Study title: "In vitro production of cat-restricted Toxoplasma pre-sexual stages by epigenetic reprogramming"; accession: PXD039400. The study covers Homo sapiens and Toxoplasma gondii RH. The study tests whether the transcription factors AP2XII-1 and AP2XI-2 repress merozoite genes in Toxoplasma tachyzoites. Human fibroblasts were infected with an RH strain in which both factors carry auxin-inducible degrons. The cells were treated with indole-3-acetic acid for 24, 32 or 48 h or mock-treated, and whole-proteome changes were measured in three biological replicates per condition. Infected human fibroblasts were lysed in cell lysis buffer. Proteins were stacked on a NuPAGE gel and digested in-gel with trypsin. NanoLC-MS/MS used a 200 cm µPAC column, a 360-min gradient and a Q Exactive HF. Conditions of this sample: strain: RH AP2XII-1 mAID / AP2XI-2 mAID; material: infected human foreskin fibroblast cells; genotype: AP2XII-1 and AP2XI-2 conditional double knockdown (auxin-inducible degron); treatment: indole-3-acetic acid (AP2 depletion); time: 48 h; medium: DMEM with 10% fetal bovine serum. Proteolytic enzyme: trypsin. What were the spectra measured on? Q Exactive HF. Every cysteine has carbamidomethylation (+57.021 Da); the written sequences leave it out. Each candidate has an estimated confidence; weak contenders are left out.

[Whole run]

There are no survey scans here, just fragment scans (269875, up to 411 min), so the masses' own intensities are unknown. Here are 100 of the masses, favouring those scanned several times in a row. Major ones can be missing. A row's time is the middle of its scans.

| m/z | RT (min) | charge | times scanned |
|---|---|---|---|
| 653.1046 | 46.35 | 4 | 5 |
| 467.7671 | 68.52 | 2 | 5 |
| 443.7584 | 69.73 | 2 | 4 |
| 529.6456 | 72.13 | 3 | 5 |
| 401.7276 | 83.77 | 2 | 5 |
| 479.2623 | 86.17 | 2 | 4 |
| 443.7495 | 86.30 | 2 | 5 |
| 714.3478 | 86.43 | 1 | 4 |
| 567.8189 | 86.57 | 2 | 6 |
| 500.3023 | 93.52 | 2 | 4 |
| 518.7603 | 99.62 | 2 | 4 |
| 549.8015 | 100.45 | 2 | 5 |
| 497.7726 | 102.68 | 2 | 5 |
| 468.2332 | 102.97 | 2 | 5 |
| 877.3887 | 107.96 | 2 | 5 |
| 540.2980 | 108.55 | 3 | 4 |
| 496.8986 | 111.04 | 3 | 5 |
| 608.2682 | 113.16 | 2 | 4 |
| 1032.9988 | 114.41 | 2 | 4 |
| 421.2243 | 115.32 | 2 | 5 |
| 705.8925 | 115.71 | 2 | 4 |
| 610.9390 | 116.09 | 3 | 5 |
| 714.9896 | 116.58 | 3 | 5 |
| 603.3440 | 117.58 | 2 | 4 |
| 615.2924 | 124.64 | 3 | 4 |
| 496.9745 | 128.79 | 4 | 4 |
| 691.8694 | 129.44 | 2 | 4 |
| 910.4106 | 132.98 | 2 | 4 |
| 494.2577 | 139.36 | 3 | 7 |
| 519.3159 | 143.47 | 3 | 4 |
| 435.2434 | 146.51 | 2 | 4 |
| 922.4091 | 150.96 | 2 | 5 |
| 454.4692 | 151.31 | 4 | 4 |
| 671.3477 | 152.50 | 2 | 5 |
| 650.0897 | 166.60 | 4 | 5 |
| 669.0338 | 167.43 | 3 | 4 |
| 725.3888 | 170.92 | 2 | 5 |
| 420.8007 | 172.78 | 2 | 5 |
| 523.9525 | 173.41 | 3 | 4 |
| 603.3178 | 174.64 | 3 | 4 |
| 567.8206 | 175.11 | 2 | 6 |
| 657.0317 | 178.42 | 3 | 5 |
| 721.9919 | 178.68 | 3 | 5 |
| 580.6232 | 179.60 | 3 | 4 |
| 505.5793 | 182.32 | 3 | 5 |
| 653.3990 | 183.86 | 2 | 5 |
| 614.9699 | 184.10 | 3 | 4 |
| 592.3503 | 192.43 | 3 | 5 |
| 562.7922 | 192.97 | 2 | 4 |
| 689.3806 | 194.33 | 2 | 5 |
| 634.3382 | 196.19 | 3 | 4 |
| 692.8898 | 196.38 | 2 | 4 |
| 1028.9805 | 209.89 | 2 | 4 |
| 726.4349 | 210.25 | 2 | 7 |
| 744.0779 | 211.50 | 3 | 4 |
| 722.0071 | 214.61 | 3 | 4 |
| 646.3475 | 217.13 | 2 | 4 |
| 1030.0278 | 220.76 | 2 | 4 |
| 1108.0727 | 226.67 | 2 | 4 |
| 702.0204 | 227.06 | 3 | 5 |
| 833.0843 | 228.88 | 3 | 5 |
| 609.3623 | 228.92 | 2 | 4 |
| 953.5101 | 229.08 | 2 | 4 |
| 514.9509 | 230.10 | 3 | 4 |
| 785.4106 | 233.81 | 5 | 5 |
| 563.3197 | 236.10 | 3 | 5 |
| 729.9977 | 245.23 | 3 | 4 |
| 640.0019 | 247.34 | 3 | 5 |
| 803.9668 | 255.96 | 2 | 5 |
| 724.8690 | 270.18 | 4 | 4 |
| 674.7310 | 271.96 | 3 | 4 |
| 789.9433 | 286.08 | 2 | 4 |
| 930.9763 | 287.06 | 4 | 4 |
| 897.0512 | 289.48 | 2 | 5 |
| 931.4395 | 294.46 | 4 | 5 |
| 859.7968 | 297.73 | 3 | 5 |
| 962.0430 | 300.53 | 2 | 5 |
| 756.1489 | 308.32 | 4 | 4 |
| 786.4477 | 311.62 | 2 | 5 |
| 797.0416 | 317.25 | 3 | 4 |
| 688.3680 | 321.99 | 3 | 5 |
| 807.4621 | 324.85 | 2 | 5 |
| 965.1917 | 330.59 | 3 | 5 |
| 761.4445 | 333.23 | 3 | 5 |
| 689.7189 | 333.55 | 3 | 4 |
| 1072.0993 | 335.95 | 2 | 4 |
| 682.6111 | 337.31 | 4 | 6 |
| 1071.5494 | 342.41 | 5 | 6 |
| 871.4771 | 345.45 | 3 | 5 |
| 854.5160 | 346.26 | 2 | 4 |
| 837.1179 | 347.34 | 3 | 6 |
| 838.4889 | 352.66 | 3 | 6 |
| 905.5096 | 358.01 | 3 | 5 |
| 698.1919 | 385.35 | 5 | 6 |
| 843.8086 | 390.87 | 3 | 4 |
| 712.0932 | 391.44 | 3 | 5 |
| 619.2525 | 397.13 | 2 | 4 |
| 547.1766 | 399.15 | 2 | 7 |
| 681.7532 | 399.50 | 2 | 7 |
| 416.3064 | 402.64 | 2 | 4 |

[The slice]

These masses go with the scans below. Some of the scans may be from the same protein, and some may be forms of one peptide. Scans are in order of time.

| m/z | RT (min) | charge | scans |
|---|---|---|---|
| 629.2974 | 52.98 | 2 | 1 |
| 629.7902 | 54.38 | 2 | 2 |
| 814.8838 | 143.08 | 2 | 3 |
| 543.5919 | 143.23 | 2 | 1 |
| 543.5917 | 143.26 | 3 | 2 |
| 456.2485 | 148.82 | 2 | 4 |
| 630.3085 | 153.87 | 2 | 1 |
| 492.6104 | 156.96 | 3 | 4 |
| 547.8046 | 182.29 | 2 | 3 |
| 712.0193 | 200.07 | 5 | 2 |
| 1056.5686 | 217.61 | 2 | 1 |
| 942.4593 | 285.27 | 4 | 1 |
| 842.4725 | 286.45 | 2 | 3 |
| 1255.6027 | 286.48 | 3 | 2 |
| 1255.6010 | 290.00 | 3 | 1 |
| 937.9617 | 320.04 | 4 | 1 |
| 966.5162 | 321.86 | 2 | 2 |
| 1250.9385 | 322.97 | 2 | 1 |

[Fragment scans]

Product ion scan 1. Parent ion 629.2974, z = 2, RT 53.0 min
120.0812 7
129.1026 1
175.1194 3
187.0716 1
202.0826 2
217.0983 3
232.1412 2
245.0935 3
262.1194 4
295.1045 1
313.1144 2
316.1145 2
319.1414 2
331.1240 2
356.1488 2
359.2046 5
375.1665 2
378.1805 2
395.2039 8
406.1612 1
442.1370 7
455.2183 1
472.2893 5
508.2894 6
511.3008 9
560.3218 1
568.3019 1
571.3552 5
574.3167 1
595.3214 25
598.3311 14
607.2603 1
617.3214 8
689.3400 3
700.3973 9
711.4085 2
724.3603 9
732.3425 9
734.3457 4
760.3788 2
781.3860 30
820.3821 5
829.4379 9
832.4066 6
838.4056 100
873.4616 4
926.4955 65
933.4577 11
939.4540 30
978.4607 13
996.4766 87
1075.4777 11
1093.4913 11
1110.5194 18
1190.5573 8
Peptide: FNGTGGESIYGR - 99%
Fragment annotation:
120.0812 7 imm(F)
129.1026 1 none
175.1194 3 y1
187.0716 1 GE internal
202.0826 2 none
217.0983 3 none
232.1412 2 y2
245.0935 3 b2-NH3
262.1194 4 b2
295.1045 1 none
313.1144 2 none
316.1145 2 none
319.1414 2 b3
331.1240 2 GGES internal
356.1488 2 none
359.2046 5 none
375.1665 2 none
378.1805 2 y3-NH3
395.2039 8 y3
406.1612 1 none
442.1370 7 none
455.2183 1 none
472.2893 5 none
508.2894 6 y4
511.3008 9 none
560.3218 1 none
568.3019 1 none
571.3552 5 none
574.3167 1 none
595.3214 25 y5
598.3311 14 none
607.2603 1 none
617.3214 8 none
689.3400 3 none
700.3973 9 none
711.4085 2 none
724.3603 9 y6
732.3425 9 none
734.3457 4 none
760.3788 2 none
781.3860 30 y7
820.3821 5 none
829.4379 9 none
832.4066 6 none
838.4056 100 y8
873.4616 4 none
926.4955 65 none
933.4577 11 none
939.4540 30 y9
978.4607 13 y10-H2O
996.4766 87 y10
1075.4777 11 none
1093.4913 11 y11-NH3
1110.5194 18 y11
1190.5573 8 none

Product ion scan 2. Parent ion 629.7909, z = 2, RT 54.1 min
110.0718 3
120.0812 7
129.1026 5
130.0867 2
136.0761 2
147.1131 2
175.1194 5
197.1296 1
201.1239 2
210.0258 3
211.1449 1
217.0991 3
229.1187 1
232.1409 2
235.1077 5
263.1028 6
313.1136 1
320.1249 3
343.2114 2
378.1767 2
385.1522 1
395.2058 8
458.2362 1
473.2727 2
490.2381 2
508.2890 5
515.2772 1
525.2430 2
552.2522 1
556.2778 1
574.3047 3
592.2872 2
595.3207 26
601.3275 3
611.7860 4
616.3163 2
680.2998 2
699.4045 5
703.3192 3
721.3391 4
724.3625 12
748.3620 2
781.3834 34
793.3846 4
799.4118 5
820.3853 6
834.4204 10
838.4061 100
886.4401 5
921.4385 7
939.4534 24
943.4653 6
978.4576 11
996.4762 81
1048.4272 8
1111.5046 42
Compared with scan 1, the neutral mass is about 0.99 Da heavier. Shared peaks include that scan's y3, y4, y5, y6, y7, y8, y9 and y10. Moved by the same mass: scan 1's b2 to 263.10, b3 to 320.12, y11 to 1111.50.
Peptide: FN(+0.98)GTGGESIYGR - 99%
Fragment annotation:
110.0718 3 none
120.0812 7 imm(F)
129.1026 5 none
130.0867 2 none
136.0761 2 imm(Y)
147.1131 2 none
175.1194 5 y1
197.1296 1 none
201.1239 2 SI internal
210.0258 3 none
211.1449 1 none
217.0991 3 none
229.1187 1 none
232.1409 2 y2
235.1077 5 a2
263.1028 6 b2
313.1136 1 none
320.1249 3 b3
343.2114 2 none
378.1767 2 y3-NH3
385.1522 1 none
395.2058 8 y3
458.2362 1 none
473.2727 2 none
490.2381 2 none
508.2890 5 y4
515.2772 1 none
525.2430 2 none
552.2522 1 none
556.2778 1 none
574.3047 3 none
592.2872 2 none
595.3207 26 y5
601.3275 3 none
611.7860 4 none
616.3163 2 none
680.2998 2 none
699.4045 5 none
703.3192 3 none
721.3391 4 none
724.3625 12 y6
748.3620 2 none
781.3834 34 y7
793.3846 4 none
799.4118 5 none
820.3853 6 none
834.4204 10 none
838.4061 100 y8
886.4401 5 none
921.4385 7 y9-H2O
939.4534 24 y9
943.4653 6 none
978.4576 11 y10-H2O
996.4762 81 y10
1048.4272 8 none
1111.5046 42 y11

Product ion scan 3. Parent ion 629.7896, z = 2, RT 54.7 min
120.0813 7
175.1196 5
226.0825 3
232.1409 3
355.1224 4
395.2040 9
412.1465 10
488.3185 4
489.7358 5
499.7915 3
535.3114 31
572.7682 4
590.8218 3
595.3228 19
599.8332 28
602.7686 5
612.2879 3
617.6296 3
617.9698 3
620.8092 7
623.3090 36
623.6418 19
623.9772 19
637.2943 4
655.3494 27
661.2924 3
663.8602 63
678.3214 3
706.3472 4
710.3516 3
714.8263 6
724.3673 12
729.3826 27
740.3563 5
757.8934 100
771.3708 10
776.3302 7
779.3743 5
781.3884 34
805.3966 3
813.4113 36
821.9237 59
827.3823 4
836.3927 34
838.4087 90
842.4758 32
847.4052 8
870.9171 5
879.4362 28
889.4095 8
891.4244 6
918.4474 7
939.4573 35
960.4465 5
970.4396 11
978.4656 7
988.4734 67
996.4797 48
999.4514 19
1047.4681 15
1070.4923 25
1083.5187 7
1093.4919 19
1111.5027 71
Same precursor as scan 2. Recurring here: scan 2's y3, y5, y6, y7, y8, y9, y10 and y11.
Peptide: FN(+0.98)GTGGESIYGR - 99%
Fragment annotation:
120.0813 7 imm(F)
175.1196 5 y1
226.0825 3 none
232.1409 3 y2
355.1224 4 none
395.2040 9 y3
412.1465 10 none
488.3185 4 none
489.7358 5 y10-H2O++
499.7915 3 none
535.3114 31 none
572.7682 4 none
590.8218 3 none
595.3228 19 y5
599.8332 28 none
602.7686 5 none
612.2879 3 none
617.6296 3 none
617.9698 3 none
620.8092 7 none
623.3090 36 none
623.6418 19 none
623.9772 19 none
637.2943 4 none
655.3494 27 none
661.2924 3 none
663.8602 63 none
678.3214 3 none
706.3472 4 none
710.3516 3 none
714.8263 6 none
724.3673 12 y6
729.3826 27 none
740.3563 5 none
757.8934 100 none
771.3708 10 none
776.3302 7 none
779.3743 5 none
781.3884 34 y7
805.3966 3 none
813.4113 36 none
821.9237 59 none
827.3823 4 none
836.3927 34 none
838.4087 90 y8
842.4758 32 none
847.4052 8 none
870.9171 5 none
879.4362 28 none
889.4095 8 none
891.4244 6 none
918.4474 7 none
939.4573 35 y9
960.4465 5 none
970.4396 11 none
978.4656 7 y10-H2O
988.4734 67 none
996.4797 48 y10
999.4514 19 none
1047.4681 15 none
1070.4923 25 none
1083.5187 7 none
1093.4919 19 y11-H2O
1111.5027 71 y11

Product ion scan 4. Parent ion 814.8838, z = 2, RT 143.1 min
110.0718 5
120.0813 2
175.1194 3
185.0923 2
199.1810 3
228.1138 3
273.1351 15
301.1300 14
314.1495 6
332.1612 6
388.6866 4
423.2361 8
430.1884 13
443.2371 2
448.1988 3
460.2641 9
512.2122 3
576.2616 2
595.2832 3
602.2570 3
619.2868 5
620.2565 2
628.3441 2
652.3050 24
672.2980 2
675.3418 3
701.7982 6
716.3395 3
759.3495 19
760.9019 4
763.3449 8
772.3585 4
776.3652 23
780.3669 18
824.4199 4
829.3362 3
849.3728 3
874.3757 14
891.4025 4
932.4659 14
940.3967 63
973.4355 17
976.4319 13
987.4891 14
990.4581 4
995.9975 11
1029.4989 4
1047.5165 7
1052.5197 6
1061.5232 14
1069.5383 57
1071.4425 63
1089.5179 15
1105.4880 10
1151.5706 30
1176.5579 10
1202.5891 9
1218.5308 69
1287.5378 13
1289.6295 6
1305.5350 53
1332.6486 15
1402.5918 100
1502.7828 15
Peptide: IIPSFMCQGGDFTR - 99%
Fragment annotation:
110.0718 5 none
120.0813 2 imm(F)
175.1194 3 y1
185.0923 2 PS internal
199.1810 3 a2
228.1138 3 none
273.1351 15 none
301.1300 14 none
314.1495 6 PSF-H2O internal
332.1612 6 PSF internal
388.6866 4 none
423.2361 8 y3
430.1884 13 none
443.2371 2 none
448.1988 3 none
460.2641 9 none
512.2122 3 none
576.2616 2 none
595.2832 3 y5
602.2570 3 none
619.2868 5 none
620.2565 2 none
628.3441 2 none
652.3050 24 y6
672.2980 2 none
675.3418 3 none
701.7982 6 y12++
716.3395 3 none
759.3495 19 none
760.9019 4 none
763.3449 8 y7-NH3
772.3585 4 none
776.3652 23 none
780.3669 18 y7
824.4199 4 none
829.3362 3 none
849.3728 3 none
874.3757 14 none
891.4025 4 none
932.4659 14 none
940.3967 63 y8
973.4355 17 none
976.4319 13 none
987.4891 14 none
990.4581 4 none
995.9975 11 none
1029.4989 4 none
1047.5165 7 none
1052.5197 6 none
1061.5232 14 none
1069.5383 57 none
1071.4425 63 y9
1089.5179 15 none
1105.4880 10 none
1151.5706 30 none
1176.5579 10 none
1202.5891 9 none
1218.5308 69 none
1287.5378 13 y11-H2O
1289.6295 6 none
1305.5350 53 y11
1332.6486 15 none
1402.5918 100 y12
1502.7828 15 none

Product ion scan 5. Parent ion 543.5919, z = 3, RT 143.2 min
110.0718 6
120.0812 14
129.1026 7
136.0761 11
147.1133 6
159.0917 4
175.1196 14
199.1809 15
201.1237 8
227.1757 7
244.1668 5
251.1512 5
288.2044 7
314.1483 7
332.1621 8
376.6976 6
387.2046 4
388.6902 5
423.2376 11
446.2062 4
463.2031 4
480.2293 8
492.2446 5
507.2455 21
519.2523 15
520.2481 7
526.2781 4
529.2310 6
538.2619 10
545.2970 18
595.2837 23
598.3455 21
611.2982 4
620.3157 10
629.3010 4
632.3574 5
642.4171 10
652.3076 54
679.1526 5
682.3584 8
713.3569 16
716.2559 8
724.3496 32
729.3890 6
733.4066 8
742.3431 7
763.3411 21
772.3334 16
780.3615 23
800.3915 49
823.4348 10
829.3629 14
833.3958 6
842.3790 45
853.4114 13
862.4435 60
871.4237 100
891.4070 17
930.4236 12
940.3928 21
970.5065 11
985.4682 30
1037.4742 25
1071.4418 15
Same neutral mass as scan 4, at another charge and at about the same time. Recurring here: that scan's y1, y3, y5, y6, y7, y8 and y9.
Peptide: IIPSFMCQGGDFTR - 99%
Fragment annotation:
110.0718 6 none
120.0812 14 imm(F)
129.1026 7 none
136.0761 11 none
147.1133 6 none
159.0917 4 none
175.1196 14 y1
199.1809 15 a2
201.1237 8 none
227.1757 7 b2
244.1668 5 none
251.1512 5 none
288.2044 7 none
314.1483 7 PSF-H2O internal
332.1621 8 PSF internal
376.6976 6 none
387.2046 4 none
388.6902 5 none
423.2376 11 y3
446.2062 4 none
463.2031 4 PSFM internal
480.2293 8 none
492.2446 5 none
507.2455 21 none
519.2523 15 none
520.2481 7 y4-H2O
526.2781 4 none
529.2310 6 none
538.2619 10 y4
545.2970 18 none
595.2837 23 y5
598.3455 21 none
611.2982 4 none
620.3157 10 none
629.3010 4 none
632.3574 5 none
642.4171 10 none
652.3076 54 y6
679.1526 5 none
682.3584 8 none
713.3569 16 none
716.2559 8 none
724.3496 32 none
729.3890 6 none
733.4066 8 none
742.3431 7 none
763.3411 21 y7-NH3
772.3334 16 none
780.3615 23 y7
800.3915 49 none
823.4348 10 none
829.3629 14 none
833.3958 6 none
842.3790 45 none
853.4114 13 none
862.4435 60 none
871.4237 100 none
891.4070 17 none
930.4236 12 none
940.3928 21 y8
970.5065 11 none
985.4682 30 none
1037.4742 25 none
1071.4418 15 y9

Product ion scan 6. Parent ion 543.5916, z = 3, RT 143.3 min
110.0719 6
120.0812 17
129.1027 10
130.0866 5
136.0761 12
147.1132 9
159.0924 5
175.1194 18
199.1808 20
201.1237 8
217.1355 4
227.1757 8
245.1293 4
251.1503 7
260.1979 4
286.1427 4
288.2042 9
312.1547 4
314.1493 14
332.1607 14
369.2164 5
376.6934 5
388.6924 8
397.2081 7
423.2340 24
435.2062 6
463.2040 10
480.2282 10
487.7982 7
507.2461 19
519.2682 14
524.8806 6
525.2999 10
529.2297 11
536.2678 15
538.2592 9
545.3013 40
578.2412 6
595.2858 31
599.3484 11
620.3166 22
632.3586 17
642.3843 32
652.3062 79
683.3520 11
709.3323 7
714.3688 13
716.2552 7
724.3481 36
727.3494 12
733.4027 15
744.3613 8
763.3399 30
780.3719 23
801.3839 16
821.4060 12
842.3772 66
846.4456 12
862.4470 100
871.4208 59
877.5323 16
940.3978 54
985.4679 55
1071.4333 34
Same neutral mass as scan 4, in a different charge state and at about the same time. The peaks in common include that scan's y1, y3, y5, y6, y7, y8 and y9.
Peptide: IIPSFMCQGGDFTR - 99%
Fragment annotation:
110.0719 6 none
120.0812 17 imm(F)
129.1027 10 none
130.0866 5 none
136.0761 12 none
147.1132 9 none
159.0924 5 none
175.1194 18 y1
199.1808 20 a2
201.1237 8 none
217.1355 4 none
227.1757 8 b2
245.1293 4 none
251.1503 7 none
260.1979 4 none
286.1427 4 none
288.2042 9 none
312.1547 4 none
314.1493 14 PSF-H2O internal
332.1607 14 PSF internal
369.2164 5 none
376.6934 5 none
388.6924 8 none
397.2081 7 none
423.2340 24 y3
435.2062 6 none
463.2040 10 PSFM internal
480.2282 10 none
487.7982 7 none
507.2461 19 none
519.2682 14 none
524.8806 6 none
525.2999 10 none
529.2297 11 none
536.2678 15 none
538.2592 9 y4
545.3013 40 none
578.2412 6 none
595.2858 31 y5
599.3484 11 none
620.3166 22 none
632.3586 17 none
642.3843 32 none
652.3062 79 y6
683.3520 11 none
709.3323 7 none
714.3688 13 none
716.2552 7 none
724.3481 36 none
727.3494 12 none
733.4027 15 none
744.3613 8 none
763.3399 30 y7-NH3
780.3719 23 y7
801.3839 16 none
821.4060 12 none
842.3772 66 none
846.4456 12 none
862.4470 100 none
871.4208 59 none
877.5323 16 none
940.3978 54 y8
985.4679 55 none
1071.4333 34 y9

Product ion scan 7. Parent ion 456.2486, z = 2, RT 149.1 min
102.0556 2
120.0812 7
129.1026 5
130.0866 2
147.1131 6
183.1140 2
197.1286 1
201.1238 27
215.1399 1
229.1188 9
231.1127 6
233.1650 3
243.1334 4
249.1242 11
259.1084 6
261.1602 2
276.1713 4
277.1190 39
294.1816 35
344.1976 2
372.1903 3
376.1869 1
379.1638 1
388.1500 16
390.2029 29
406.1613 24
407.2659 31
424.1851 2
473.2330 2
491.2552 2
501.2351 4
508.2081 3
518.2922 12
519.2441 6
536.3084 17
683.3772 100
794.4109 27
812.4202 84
Peptide: VEFELFK - 99%
Fragment annotation:
102.0556 2 imm(E)
120.0812 7 imm(F)
129.1026 5 y1-H2O
130.0866 2 y1-NH3
147.1131 6 y1
183.1140 2 none
197.1286 1 none
201.1238 27 a2
215.1399 1 EL-CO internal
229.1188 9 b2
231.1127 6 none
233.1650 3 LF-CO internal
243.1334 4 EL internal
249.1242 11 EF-CO internal
259.1084 6 EF-H2O internal
261.1602 2 LF internal
276.1713 4 y2-H2O
277.1190 39 EF internal
294.1816 35 y2
344.1976 2 none
372.1903 3 FEL-H2O internal
376.1869 1 b3
379.1638 1 none
388.1500 16 EFE-H2O internal
390.2029 29 FEL internal
406.1613 24 EFE internal
407.2659 31 y3
424.1851 2 none
473.2330 2 none
491.2552 2 none
501.2351 4 none
508.2081 3 none
518.2922 12 none
519.2441 6 EFEL internal
536.3084 17 y4
683.3772 100 y5
794.4109 27 y6-H2O
812.4202 84 y6

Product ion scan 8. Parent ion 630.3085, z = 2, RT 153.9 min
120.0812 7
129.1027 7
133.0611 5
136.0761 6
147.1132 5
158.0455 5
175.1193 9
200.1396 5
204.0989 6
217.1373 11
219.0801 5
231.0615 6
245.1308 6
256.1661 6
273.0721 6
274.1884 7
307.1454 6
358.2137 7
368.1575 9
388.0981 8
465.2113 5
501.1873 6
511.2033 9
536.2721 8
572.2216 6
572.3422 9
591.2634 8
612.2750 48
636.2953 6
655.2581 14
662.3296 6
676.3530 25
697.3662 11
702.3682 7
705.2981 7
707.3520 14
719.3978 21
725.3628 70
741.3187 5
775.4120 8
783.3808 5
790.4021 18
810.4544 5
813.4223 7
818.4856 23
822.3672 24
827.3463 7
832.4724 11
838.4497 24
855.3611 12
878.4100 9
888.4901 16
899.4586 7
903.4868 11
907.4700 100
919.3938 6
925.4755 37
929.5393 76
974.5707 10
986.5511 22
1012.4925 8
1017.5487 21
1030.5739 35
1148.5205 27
Peptide: HTEPFLLSMAN - 99%
Fragment annotation:
120.0812 7 imm(F)
129.1027 7 none
133.0611 5 y1
136.0761 6 none
147.1132 5 none
158.0455 5 none
175.1193 9 none
200.1396 5 none
204.0989 6 y2
217.1373 11 none
219.0801 5 none
231.0615 6 none
245.1308 6 none
256.1661 6 none
273.0721 6 none
274.1884 7 none
307.1454 6 none
358.2137 7 PFL internal
368.1575 9 b3
388.0981 8 none
465.2113 5 b4
501.1873 6 none
511.2033 9 none
536.2721 8 none
572.2216 6 none
572.3422 9 none
591.2634 8 none
612.2750 48 b5
636.2953 6 none
655.2581 14 none
662.3296 6 none
676.3530 25 none
697.3662 11 a6
702.3682 7 none
705.2981 7 none
707.3520 14 b6-H2O
719.3978 21 none
725.3628 70 b6
741.3187 5 none
775.4120 8 none
783.3808 5 none
790.4021 18 none
810.4544 5 a7
813.4223 7 none
818.4856 23 none
822.3672 24 none
827.3463 7 none
832.4724 11 none
838.4497 24 b7
855.3611 12 none
878.4100 9 none
888.4901 16 none
899.4586 7 none
903.4868 11 none
907.4700 100 b8-H2O
919.3938 6 none
925.4755 37 b8
929.5393 76 none
974.5707 10 none
986.5511 22 none
1012.4925 8 none
1017.5487 21 none
1030.5739 35 none
1148.5205 27 none

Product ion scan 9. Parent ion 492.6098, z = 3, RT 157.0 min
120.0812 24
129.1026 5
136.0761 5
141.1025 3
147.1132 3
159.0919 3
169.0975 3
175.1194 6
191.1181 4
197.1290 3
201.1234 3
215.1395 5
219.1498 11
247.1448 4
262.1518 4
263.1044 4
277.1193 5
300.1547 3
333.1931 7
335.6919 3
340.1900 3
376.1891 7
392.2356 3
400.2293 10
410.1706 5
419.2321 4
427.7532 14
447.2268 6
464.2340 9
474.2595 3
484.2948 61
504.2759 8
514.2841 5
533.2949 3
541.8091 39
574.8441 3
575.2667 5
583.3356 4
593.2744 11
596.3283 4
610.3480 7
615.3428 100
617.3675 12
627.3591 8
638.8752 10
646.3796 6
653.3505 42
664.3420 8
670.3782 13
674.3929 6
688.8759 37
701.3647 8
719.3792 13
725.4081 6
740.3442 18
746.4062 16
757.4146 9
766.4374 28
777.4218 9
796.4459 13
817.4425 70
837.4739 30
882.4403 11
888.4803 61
Peptide: VFFDIAIGGRPAGR - 99%
Fragment annotation:
120.0812 24 imm(F)
129.1026 5 none
136.0761 5 none
141.1025 3 PA-CO internal
147.1132 3 none
159.0919 3 none
169.0975 3 PA internal
175.1194 6 y1
191.1181 4 none
197.1290 3 none
201.1234 3 none
215.1395 5 none
219.1498 11 a2
247.1448 4 b2
262.1518 4 none
263.1044 4 FD internal
277.1193 5 none
300.1547 3 DIA internal
333.1931 7 none
335.6919 3 y7++
340.1900 3 none
376.1891 7 FDI internal
392.2356 3 y8++
400.2293 10 y4
410.1706 5 FFD internal
419.2321 4 none
427.7532 14 y9++
447.2268 6 FDIA internal
464.2340 9 none
474.2595 3 none
484.2948 61 y10++
504.2759 8 none
514.2841 5 none
533.2949 3 y11-NH3++
541.8091 39 y11++
574.8441 3 none
575.2667 5 none
583.3356 4 none
593.2744 11 none
596.3283 4 y6-NH3
610.3480 7 none
615.3428 100 y12++
617.3675 12 none
627.3591 8 none
638.8752 10 none
646.3796 6 none
653.3505 42 y7-NH3
664.3420 8 none
670.3782 13 y7
674.3929 6 none
688.8759 37 y13++
701.3647 8 none
719.3792 13 none
725.4081 6 none
740.3442 18 none
746.4062 16 none
757.4146 9 none
766.4374 28 y8-NH3
777.4218 9 none
796.4459 13 none
817.4425 70 none
837.4739 30 y9-NH3
882.4403 11 none
888.4803 61 none

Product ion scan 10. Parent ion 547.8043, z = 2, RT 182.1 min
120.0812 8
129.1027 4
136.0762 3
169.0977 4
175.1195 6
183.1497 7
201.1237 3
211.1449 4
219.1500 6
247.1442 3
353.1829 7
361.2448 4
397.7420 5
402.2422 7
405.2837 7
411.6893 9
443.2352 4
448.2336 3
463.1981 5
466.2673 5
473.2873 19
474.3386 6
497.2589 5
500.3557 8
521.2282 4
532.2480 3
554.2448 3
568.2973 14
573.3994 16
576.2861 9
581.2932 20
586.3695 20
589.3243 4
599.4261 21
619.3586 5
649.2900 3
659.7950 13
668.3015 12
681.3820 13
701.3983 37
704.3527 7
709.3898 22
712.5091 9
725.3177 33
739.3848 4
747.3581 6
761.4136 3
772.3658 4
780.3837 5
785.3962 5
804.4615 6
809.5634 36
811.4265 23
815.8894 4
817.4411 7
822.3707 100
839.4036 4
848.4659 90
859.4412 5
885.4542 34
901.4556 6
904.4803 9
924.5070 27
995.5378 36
Peptide: VFFDIAIGGR - 99%
Fragment annotation:
120.0812 8 imm(F)
129.1027 4 none
136.0762 3 none
169.0977 4 none
175.1195 6 y1
183.1497 7 none
201.1237 3 none
211.1449 4 none
219.1500 6 a2
247.1442 3 b2
353.1829 7 none
361.2448 4 none
397.7420 5 none
402.2422 7 y4
405.2837 7 none
411.6893 9 none
443.2352 4 none
448.2336 3 none
463.1981 5 none
466.2673 5 none
473.2873 19 y5
474.3386 6 none
497.2589 5 none
500.3557 8 none
521.2282 4 none
532.2480 3 none
554.2448 3 none
568.2973 14 none
573.3994 16 none
576.2861 9 none
581.2932 20 none
586.3695 20 y6
589.3243 4 none
599.4261 21 none
619.3586 5 none
649.2900 3 none
659.7950 13 none
668.3015 12 none
681.3820 13 none
701.3983 37 y7
704.3527 7 none
709.3898 22 none
712.5091 9 none
725.3177 33 none
739.3848 4 none
747.3581 6 none
761.4136 3 none
772.3658 4 none
780.3837 5 none
785.3962 5 none
804.4615 6 none
809.5634 36 none
811.4265 23 none
815.8894 4 none
817.4411 7 none
822.3707 100 none
839.4036 4 none
848.4659 90 y8
859.4412 5 none
885.4542 34 none
901.4556 6 none
904.4803 9 none
924.5070 27 none
995.5378 36 y9

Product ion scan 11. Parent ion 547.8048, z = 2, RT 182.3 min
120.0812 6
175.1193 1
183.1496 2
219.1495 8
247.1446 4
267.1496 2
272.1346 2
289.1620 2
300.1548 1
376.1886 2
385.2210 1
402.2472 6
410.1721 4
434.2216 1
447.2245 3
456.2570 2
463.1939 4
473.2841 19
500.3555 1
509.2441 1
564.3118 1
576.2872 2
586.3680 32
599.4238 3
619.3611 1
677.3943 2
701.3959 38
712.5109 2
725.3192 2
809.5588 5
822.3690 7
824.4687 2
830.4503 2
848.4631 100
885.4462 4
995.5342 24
Same precursor as scan 10 and at about the same time. The peaks in common include scan 10's b2, y1, y4, y5, y6, y7, y8 and y9.
Peptide: VFFDIAIGGR - 99%
Fragment annotation:
120.0812 6 imm(F)
175.1193 1 y1
183.1496 2 none
219.1495 8 a2
247.1446 4 b2
267.1496 2 none
272.1346 2 y3-NH3
289.1620 2 y3
300.1548 1 DIA internal
376.1886 2 FDI internal
385.2210 1 y4-NH3
402.2472 6 y4
410.1721 4 FFD internal
434.2216 1 none
447.2245 3 FDIA internal
456.2570 2 y5-NH3
463.1939 4 none
473.2841 19 y5
500.3555 1 none
509.2441 1 b4
564.3118 1 none
576.2872 2 none
586.3680 32 y6
599.4238 3 none
619.3611 1 none
677.3943 2 none
701.3959 38 y7
712.5109 2 none
725.3192 2 none
809.5588 5 none
822.3690 7 none
824.4687 2 none
830.4503 2 y8-H2O
848.4631 100 y8
885.4462 4 none
995.5342 24 y9

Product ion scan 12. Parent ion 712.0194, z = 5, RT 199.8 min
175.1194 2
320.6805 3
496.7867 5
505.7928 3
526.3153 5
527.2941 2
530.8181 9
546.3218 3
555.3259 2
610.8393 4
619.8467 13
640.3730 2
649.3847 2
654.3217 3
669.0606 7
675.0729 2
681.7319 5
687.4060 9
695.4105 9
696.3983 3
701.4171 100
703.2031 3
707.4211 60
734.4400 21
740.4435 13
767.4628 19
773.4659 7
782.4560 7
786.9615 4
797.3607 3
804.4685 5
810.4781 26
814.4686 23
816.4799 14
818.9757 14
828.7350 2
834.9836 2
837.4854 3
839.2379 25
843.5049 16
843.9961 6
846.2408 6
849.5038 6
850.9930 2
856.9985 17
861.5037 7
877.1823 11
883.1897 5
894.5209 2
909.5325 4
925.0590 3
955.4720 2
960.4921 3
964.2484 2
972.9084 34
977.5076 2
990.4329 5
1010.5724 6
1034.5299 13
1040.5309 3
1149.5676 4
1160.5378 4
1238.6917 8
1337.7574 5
Peptide: LDLQKPSVPAIPPKKPRPPKTN(+0.98)SLSRPGALPPR as its M+2 isotope - 30% / LDLQKPSVPAIPPKKPRPPKTNSLSRPGALPPR as its M+3 isotope - 15% / something else - 55%
Fragment annotation, assuming the first:
175.1194 2 y1
320.6805 3 none
496.7867 5 none
505.7928 3 none
526.3153 5 none
527.2941 2 none
530.8181 9 none
546.3218 3 none
555.3259 2 none
610.8393 4 none
619.8467 13 none
640.3730 2 none
649.3847 2 none
654.3217 3 none
669.0606 7 none
675.0729 2 none
681.7319 5 none
687.4060 9 none
695.4105 9 b6
696.3983 3 none
701.4171 100 none
703.2031 3 none
707.4211 60 y7
734.4400 21 b14-NH3++
740.4435 13 none
767.4628 19 none
773.4659 7 none
782.4560 7 none
786.9615 4 none
797.3607 3 none
804.4685 5 none
810.4781 26 none
814.4686 23 none
816.4799 14 none
818.9757 14 none
828.7350 2 none
834.9836 2 none
837.4854 3 none
839.2379 25 none
843.5049 16 none
843.9961 6 none
846.2408 6 none
849.5038 6 none
850.9930 2 none
856.9985 17 none
861.5037 7 none
877.1823 11 none
883.1897 5 none
894.5209 2 none
909.5325 4 none
925.0590 3 b17-NH3++
955.4720 2 none
960.4921 3 none
964.2484 2 none
972.9084 34 none
977.5076 2 none
990.4329 5 none
1010.5724 6 none
1034.5299 13 none
1040.5309 3 none
1149.5676 4 none
1160.5378 4 none
1238.6917 8 none
1337.7574 5 none

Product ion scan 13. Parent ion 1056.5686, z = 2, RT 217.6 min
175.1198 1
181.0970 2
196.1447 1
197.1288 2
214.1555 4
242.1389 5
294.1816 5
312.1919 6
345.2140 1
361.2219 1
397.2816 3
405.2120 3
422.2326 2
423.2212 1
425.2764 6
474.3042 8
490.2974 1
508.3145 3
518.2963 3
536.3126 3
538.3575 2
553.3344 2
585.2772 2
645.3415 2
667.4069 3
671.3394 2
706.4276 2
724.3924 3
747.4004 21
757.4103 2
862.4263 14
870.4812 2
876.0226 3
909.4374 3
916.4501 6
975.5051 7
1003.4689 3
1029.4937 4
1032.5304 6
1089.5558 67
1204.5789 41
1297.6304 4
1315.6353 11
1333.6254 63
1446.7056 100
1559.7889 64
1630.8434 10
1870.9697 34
Peptide: not identified

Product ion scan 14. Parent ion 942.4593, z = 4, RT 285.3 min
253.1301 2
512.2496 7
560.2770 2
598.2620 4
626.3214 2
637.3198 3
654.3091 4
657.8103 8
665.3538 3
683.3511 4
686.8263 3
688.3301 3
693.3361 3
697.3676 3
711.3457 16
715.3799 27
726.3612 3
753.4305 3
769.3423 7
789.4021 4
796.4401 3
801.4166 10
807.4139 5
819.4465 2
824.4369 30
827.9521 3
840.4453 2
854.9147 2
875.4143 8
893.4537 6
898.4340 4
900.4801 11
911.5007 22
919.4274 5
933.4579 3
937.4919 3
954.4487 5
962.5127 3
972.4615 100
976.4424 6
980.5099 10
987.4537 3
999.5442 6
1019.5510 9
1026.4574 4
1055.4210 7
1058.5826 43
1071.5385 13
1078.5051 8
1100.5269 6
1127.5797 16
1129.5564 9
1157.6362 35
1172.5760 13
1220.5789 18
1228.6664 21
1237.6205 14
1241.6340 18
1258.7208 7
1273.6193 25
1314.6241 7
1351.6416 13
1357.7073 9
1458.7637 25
Peptide: HTEPFLLSM(+15.99)ANAGPNTNGSQFFITTVPCPWLDGK as its M+3 isotope - 45% / HTEPFLLSM(+15.99)ANAGPNTN(+0.98)GSQFFITTVPCPWLDGK as its M+2 isotope - 10% / something else - 45%
Fragment annotation, assuming the first:
253.1301 2 none
512.2496 7 PWLD internal
560.2770 2 none
598.2620 4 none
626.3214 2 none
637.3198 3 y11++
654.3091 4 PCPWL internal
657.8103 8 none
665.3538 3 none
683.3511 4 none
686.8263 3 none
688.3301 3 none
693.3361 3 b13++
697.3676 3 y6-H2O
711.3457 16 none
715.3799 27 y6
726.3612 3 none
753.4305 3 none
769.3423 7 PCPWLD internal
789.4021 4 none
796.4401 3 none
801.4166 10 none
807.4139 5 none
819.4465 2 none
824.4369 30 none
827.9521 3 none
840.4453 2 none
854.9147 2 none
875.4143 8 y7
893.4537 6 none
898.4340 4 none
900.4801 11 none
911.5007 22 none
919.4274 5 none
933.4579 3 none
937.4919 3 none
954.4487 5 y8-H2O
962.5127 3 none
972.4615 100 y8
976.4424 6 none
980.5099 10 none
987.4537 3 none
999.5442 6 none
1019.5510 9 none
1026.4574 4 none
1055.4210 7 none
1058.5826 43 none
1071.5385 13 y9
1078.5051 8 none
1100.5269 6 none
1127.5797 16 none
1129.5564 9 none
1157.6362 35 none
1172.5760 13 y10
1220.5789 18 none
1228.6664 21 none
1237.6205 14 none
1241.6340 18 none
1258.7208 7 none
1273.6193 25 y11
1314.6241 7 none
1351.6416 13 none
1357.7073 9 none
1458.7637 25 none

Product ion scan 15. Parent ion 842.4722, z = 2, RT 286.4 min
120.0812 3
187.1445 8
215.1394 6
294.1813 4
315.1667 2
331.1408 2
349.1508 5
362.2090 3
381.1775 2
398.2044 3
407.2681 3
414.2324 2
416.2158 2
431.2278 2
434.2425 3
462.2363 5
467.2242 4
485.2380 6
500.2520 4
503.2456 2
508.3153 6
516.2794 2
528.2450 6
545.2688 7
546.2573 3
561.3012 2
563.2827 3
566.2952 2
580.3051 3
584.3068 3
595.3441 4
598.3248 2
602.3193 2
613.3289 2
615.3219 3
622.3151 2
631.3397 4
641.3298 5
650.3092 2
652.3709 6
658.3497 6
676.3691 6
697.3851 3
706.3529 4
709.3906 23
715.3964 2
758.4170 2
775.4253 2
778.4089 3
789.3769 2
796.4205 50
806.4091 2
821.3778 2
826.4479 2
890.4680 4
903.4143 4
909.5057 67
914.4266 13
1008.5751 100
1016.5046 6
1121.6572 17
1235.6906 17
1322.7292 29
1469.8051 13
Peptide: TLFSNIVLSGGSTLFK - 99%
Fragment annotation:
120.0812 3 imm(F)
187.1445 8 a2
215.1394 6 b2
294.1813 4 y2
315.1667 2 SNI internal
331.1408 2 FSN-H2O internal
349.1508 5 FSN internal
362.2090 3 b3
381.1775 2 none
398.2044 3 none
407.2681 3 y3
414.2324 2 SNIV internal
416.2158 2 none
431.2278 2 b4-H2O
434.2425 3 none
462.2363 5 LFSN internal
467.2242 4 none
485.2380 6 none
500.2520 4 none
503.2456 2 none
508.3153 6 y4
516.2794 2 none
528.2450 6 none
545.2688 7 b5-H2O
546.2573 3 b5-NH3
561.3012 2 none
563.2827 3 b5
566.2952 2 none
580.3051 3 none
584.3068 3 none
595.3441 4 y5
598.3248 2 none
602.3193 2 none
613.3289 2 none
615.3219 3 none
622.3151 2 none
631.3397 4 none
641.3298 5 none
650.3092 2 none
652.3709 6 y6
658.3497 6 b6-H2O
676.3691 6 b6
697.3851 3 none
706.3529 4 none
709.3906 23 y7
715.3964 2 none
758.4170 2 b7-NH3
775.4253 2 none
778.4089 3 y8-H2O
789.3769 2 none
796.4205 50 y8
806.4091 2 none
821.3778 2 none
826.4479 2 none
890.4680 4 none
903.4143 4 none
909.5057 67 y9
914.4266 13 none
1008.5751 100 y10
1016.5046 6 none
1121.6572 17 y11
1235.6906 17 y12
1322.7292 29 y13
1469.8051 13 y14

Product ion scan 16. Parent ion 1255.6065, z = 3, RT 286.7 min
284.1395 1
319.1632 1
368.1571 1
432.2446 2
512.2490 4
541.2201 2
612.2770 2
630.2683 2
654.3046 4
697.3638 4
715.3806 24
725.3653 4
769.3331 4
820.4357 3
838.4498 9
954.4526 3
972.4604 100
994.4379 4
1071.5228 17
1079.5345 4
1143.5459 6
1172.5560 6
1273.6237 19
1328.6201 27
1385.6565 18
Peptide: HTEPFLLSM(+15.99)ANAGPNTNGSQFFITTVPCPWLDGK as its M+1 isotope - 70% / HTEPFLLSM(+15.99)ANAGPNTN(+0.98)GSQFFITTVPCPWLDGK - 15% / something else - 15%
Fragment annotation, assuming the first:
284.1395 1 PW internal
319.1632 1 y3
368.1571 1 b3
432.2446 2 y4
512.2490 4 PWLD internal
541.2201 2 PCPW internal
612.2770 2 b5
630.2683 2 none
654.3046 4 PCPWL internal
697.3638 4 y6-H2O
715.3806 24 y6
725.3653 4 b6
769.3331 4 PCPWLD internal
820.4357 3 b7-H2O
838.4498 9 b7
954.4526 3 y8-H2O
972.4604 100 y8
994.4379 4 none
1071.5228 17 y9
1079.5345 4 none
1143.5459 6 b10
1172.5560 6 y10
1273.6237 19 y11
1328.6201 27 b12
1385.6565 18 b13

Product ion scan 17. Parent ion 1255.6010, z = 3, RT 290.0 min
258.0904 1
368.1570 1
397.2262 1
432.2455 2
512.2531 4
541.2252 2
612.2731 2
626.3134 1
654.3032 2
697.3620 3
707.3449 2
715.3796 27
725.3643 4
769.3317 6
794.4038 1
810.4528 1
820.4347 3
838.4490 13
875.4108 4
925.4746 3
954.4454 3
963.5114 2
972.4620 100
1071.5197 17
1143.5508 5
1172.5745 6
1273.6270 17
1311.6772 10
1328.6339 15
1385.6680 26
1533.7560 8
Relative to scan 8, this peptide measures about 2505.18 Da heavier. Shared peaks include scan 8's b3, b5, b6, b7 and b8.
Peptide: HTEPFLLSM(+15.99)ANAGPNTN(+0.98)GSQFFITTVPCPWLDGK - 60% / HTEPFLLSM(+15.99)ANAGPN(+0.98)TNGSQFFITTVPCPWLDGK - 10% / HTEPFLLSM(+15.99)ANAGPNTNGSQFFITTVPCPWLDGK as its M+1 isotope - 10% / something else - 20%
Fragment annotation, assuming the first:
258.0904 1 PC internal
368.1570 1 b3
397.2262 1 PWL internal
432.2455 2 y4
512.2531 4 PWLD internal
541.2252 2 PCPW internal
612.2731 2 b5
626.3134 1 none
654.3032 2 PCPWL internal
697.3620 3 y6-H2O
707.3449 2 b6-H2O
715.3796 27 y6
725.3643 4 b6
769.3317 6 PCPWLD internal
794.4038 1 none
810.4528 1 a7
820.4347 3 b7-H2O
838.4490 13 b7
875.4108 4 y7
925.4746 3 b8
954.4454 3 y8-H2O
963.5114 2 none
972.4620 100 y8
1071.5197 17 y9
1143.5508 5 b10
1172.5745 6 y10
1273.6270 17 y11
1311.6772 10 none
1328.6339 15 b12
1385.6680 26 b13
1533.7560 8 none

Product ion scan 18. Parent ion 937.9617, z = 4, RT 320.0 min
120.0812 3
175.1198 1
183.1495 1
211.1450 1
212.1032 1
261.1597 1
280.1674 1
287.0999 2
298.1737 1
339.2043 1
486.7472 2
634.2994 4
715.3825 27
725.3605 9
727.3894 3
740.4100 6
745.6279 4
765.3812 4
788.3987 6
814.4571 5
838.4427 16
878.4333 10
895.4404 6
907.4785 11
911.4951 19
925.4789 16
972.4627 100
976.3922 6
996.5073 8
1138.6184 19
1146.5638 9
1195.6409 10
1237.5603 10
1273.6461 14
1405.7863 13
Peptide: HTEPFLLSMANAGPNTNGSQFFITTVPCPWLDGK as its M+1 isotope - 45% / HTEPFLLSMANAGPNTN(+0.98)GSQFFITTVPCPWLDGK - 10% / something else - 45%
Fragment annotation, assuming the first:
120.0812 3 imm(F)
175.1198 1 none
183.1495 1 none
211.1450 1 none
212.1032 1 PN internal
261.1597 1 FL internal
280.1674 1 none
287.0999 2 none
298.1737 1 none
339.2043 1 none
486.7472 2 none
634.2994 4 none
715.3825 27 y6
725.3605 9 b6
727.3894 3 none
740.4100 6 none
745.6279 4 none
765.3812 4 none
788.3987 6 none
814.4571 5 none
838.4427 16 b7
878.4333 10 none
895.4404 6 none
907.4785 11 b8-H2O
911.4951 19 none
925.4789 16 b8
972.4627 100 y8
976.3922 6 none
996.5073 8 none
1138.6184 19 none
1146.5638 9 none
1195.6409 10 none
1237.5603 10 none
1273.6461 14 y11
1405.7863 13 none

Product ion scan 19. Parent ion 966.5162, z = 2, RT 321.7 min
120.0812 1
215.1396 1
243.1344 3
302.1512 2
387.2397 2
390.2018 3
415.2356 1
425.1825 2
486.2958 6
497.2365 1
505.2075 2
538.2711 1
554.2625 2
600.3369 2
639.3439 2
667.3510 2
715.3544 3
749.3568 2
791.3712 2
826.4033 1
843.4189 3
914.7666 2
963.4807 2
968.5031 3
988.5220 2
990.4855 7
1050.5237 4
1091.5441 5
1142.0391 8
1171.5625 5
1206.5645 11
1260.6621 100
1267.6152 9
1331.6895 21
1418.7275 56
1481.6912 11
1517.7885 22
Peptide: GPFLVSAPLSTIINW(+31.99)ER - 85% / something else - 15%
Fragment annotation:
120.0812 1 imm(F)
215.1396 1 TI internal
243.1344 3 none
302.1512 2 b3
387.2397 2 a4
390.2018 3 none
415.2356 1 b4
425.1825 2 none
486.2958 6 none
497.2365 1 none
505.2075 2 y3-NH3
538.2711 1 none
554.2625 2 none
600.3369 2 none
639.3439 2 none
667.3510 2 none
715.3544 3 none
749.3568 2 y5
791.3712 2 none
826.4033 1 none
843.4189 3 none
914.7666 2 none
963.4807 2 y7
968.5031 3 none
988.5220 2 none
990.4855 7 none
1050.5237 4 y8
1091.5441 5 none
1142.0391 8 none
1171.5625 5 none
1206.5645 11 none
1260.6621 100 y10
1267.6152 9 none
1331.6895 21 y11
1418.7275 56 y12
1481.6912 11 none
1517.7885 22 y13

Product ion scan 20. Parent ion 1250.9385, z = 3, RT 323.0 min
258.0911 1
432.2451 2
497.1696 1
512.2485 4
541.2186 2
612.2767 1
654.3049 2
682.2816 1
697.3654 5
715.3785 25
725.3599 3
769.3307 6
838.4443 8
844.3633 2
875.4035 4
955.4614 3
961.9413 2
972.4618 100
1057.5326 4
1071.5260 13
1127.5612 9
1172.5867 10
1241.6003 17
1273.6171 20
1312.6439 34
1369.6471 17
Peptide: HTEPFLLSMANAGPNTN(+0.98)GSQFFITTVPCPWLDGK as its M+2 isotope - 60% / HTEPFLLSMANAGPNTNGSQFFITTVPCPWLDGK as its M+3 isotope - 15% / HTEPFLLSMANAGPN(+0.98)TNGSQFFITTVPCPWLDGK as its M+2 isotope - 10% / something else - 15%
Fragment annotation, assuming the first:
258.0911 1 PC internal
432.2451 2 y4
497.1696 1 none
512.2485 4 PWLD internal
541.2186 2 PCPW internal
612.2767 1 b5
654.3049 2 PCPWL internal
682.2816 1 none
697.3654 5 y6-H2O
715.3785 25 y6
725.3599 3 b6
769.3307 6 PCPWLD internal
838.4443 8 b7
844.3633 2 none
875.4035 4 y7
955.4614 3 none
961.9413 2 b19-H2O++
972.4618 100 y8
1057.5326 4 none
1071.5260 13 y9
1127.5612 9 b10
1172.5867 10 y10
1241.6003 17 b11
1273.6171 20 y11
1312.6439 34 b12
1369.6471 17 b13

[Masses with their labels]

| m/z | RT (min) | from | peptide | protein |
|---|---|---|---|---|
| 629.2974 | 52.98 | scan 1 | FNGTGGESIYGR | Peptidyl-prolyl cis-trans isomerase (A0A125YLU6) |
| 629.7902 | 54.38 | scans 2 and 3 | FN(+0.98)GTGGESIYGR | Peptidyl-prolyl cis-trans isomerase (A0A125YLU6) |
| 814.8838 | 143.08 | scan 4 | IIPSFMCQGGDFTR | Peptidyl-prolyl cis-trans isomerase (A0A125YLU6) |
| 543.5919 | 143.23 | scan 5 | IIPSFMCQGGDFTR | Peptidyl-prolyl cis-trans isomerase (A0A125YLU6) |
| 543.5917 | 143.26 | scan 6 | IIPSFMCQGGDFTR | Peptidyl-prolyl cis-trans isomerase (A0A125YLU6) |
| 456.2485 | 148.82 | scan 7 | VEFELFK | Peptidyl-prolyl cis-trans isomerase (A0A125YLU6) |
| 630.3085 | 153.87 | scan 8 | HTEPFLLSMAN | Peptidyl-prolyl cis-trans isomerase (A0A125YLU6) |
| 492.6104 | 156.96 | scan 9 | VFFDIAIGGRPAGR | Peptidyl-prolyl cis-trans isomerase (A0A125YLU6) |
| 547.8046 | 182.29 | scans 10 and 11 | VFFDIAIGGR | Peptidyl-prolyl cis-trans isomerase (A0A125YLU6) |
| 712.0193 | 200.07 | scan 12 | LDLQKPSVPAIPPKKPRPPKTN(+0.98)SLSRPGALPPR as its M+2 isotope (only a guess) | SH3KBP1, if the peptide is right |
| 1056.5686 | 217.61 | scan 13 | not assigned | - |
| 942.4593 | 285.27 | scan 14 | HTEPFLLSM(+15.99)ANAGPNTNGSQFFITTVPCPWLDGK as its M+3 isotope (only a guess) | Peptidyl-prolyl cis-trans isomerase (A0A125YLU6), if the peptide is right |
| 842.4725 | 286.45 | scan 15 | TLFSNIVLSGGSTLFK | ACTR1A |
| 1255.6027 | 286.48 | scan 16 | HTEPFLLSM(+15.99)ANAGPNTNGSQFFITTVPCPWLDGK as its M+1 isotope (uncertain) | Peptidyl-prolyl cis-trans isomerase (A0A125YLU6) |
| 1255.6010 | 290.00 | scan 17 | HTEPFLLSM(+15.99)ANAGPNTN(+0.98)GSQFFITTVPCPWLDGK (uncertain) | Peptidyl-prolyl cis-trans isomerase (A0A125YLU6) |
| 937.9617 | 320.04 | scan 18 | HTEPFLLSMANAGPNTNGSQFFITTVPCPWLDGK as its M+1 isotope (only a guess) | Peptidyl-prolyl cis-trans isomerase (A0A125YLU6), if the peptide is right |
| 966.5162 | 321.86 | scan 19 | GPFLVSAPLSTIINW(+31.99)ER | CHD4 (or a close relative) |
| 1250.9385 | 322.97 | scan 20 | HTEPFLLSMANAGPNTN(+0.98)GSQFFITTVPCPWLDGK as its M+2 isotope (uncertain) | Peptidyl-prolyl cis-trans isomerase (A0A125YLU6) |

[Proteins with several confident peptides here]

- Scans 1, 2, 3, 4, 5, 6, 7, 8, 9, 10, 11, 16, 17 and 20: 7 peptides of Peptidyl-prolyl cis-trans isomerase (TGVEG_230520, A0A125YLU6, Toxoplasma gondii). These scans cover residues 71-91, 128-153 and 164-197 of its 237 residues. Scans 14 and 18 may belong here too.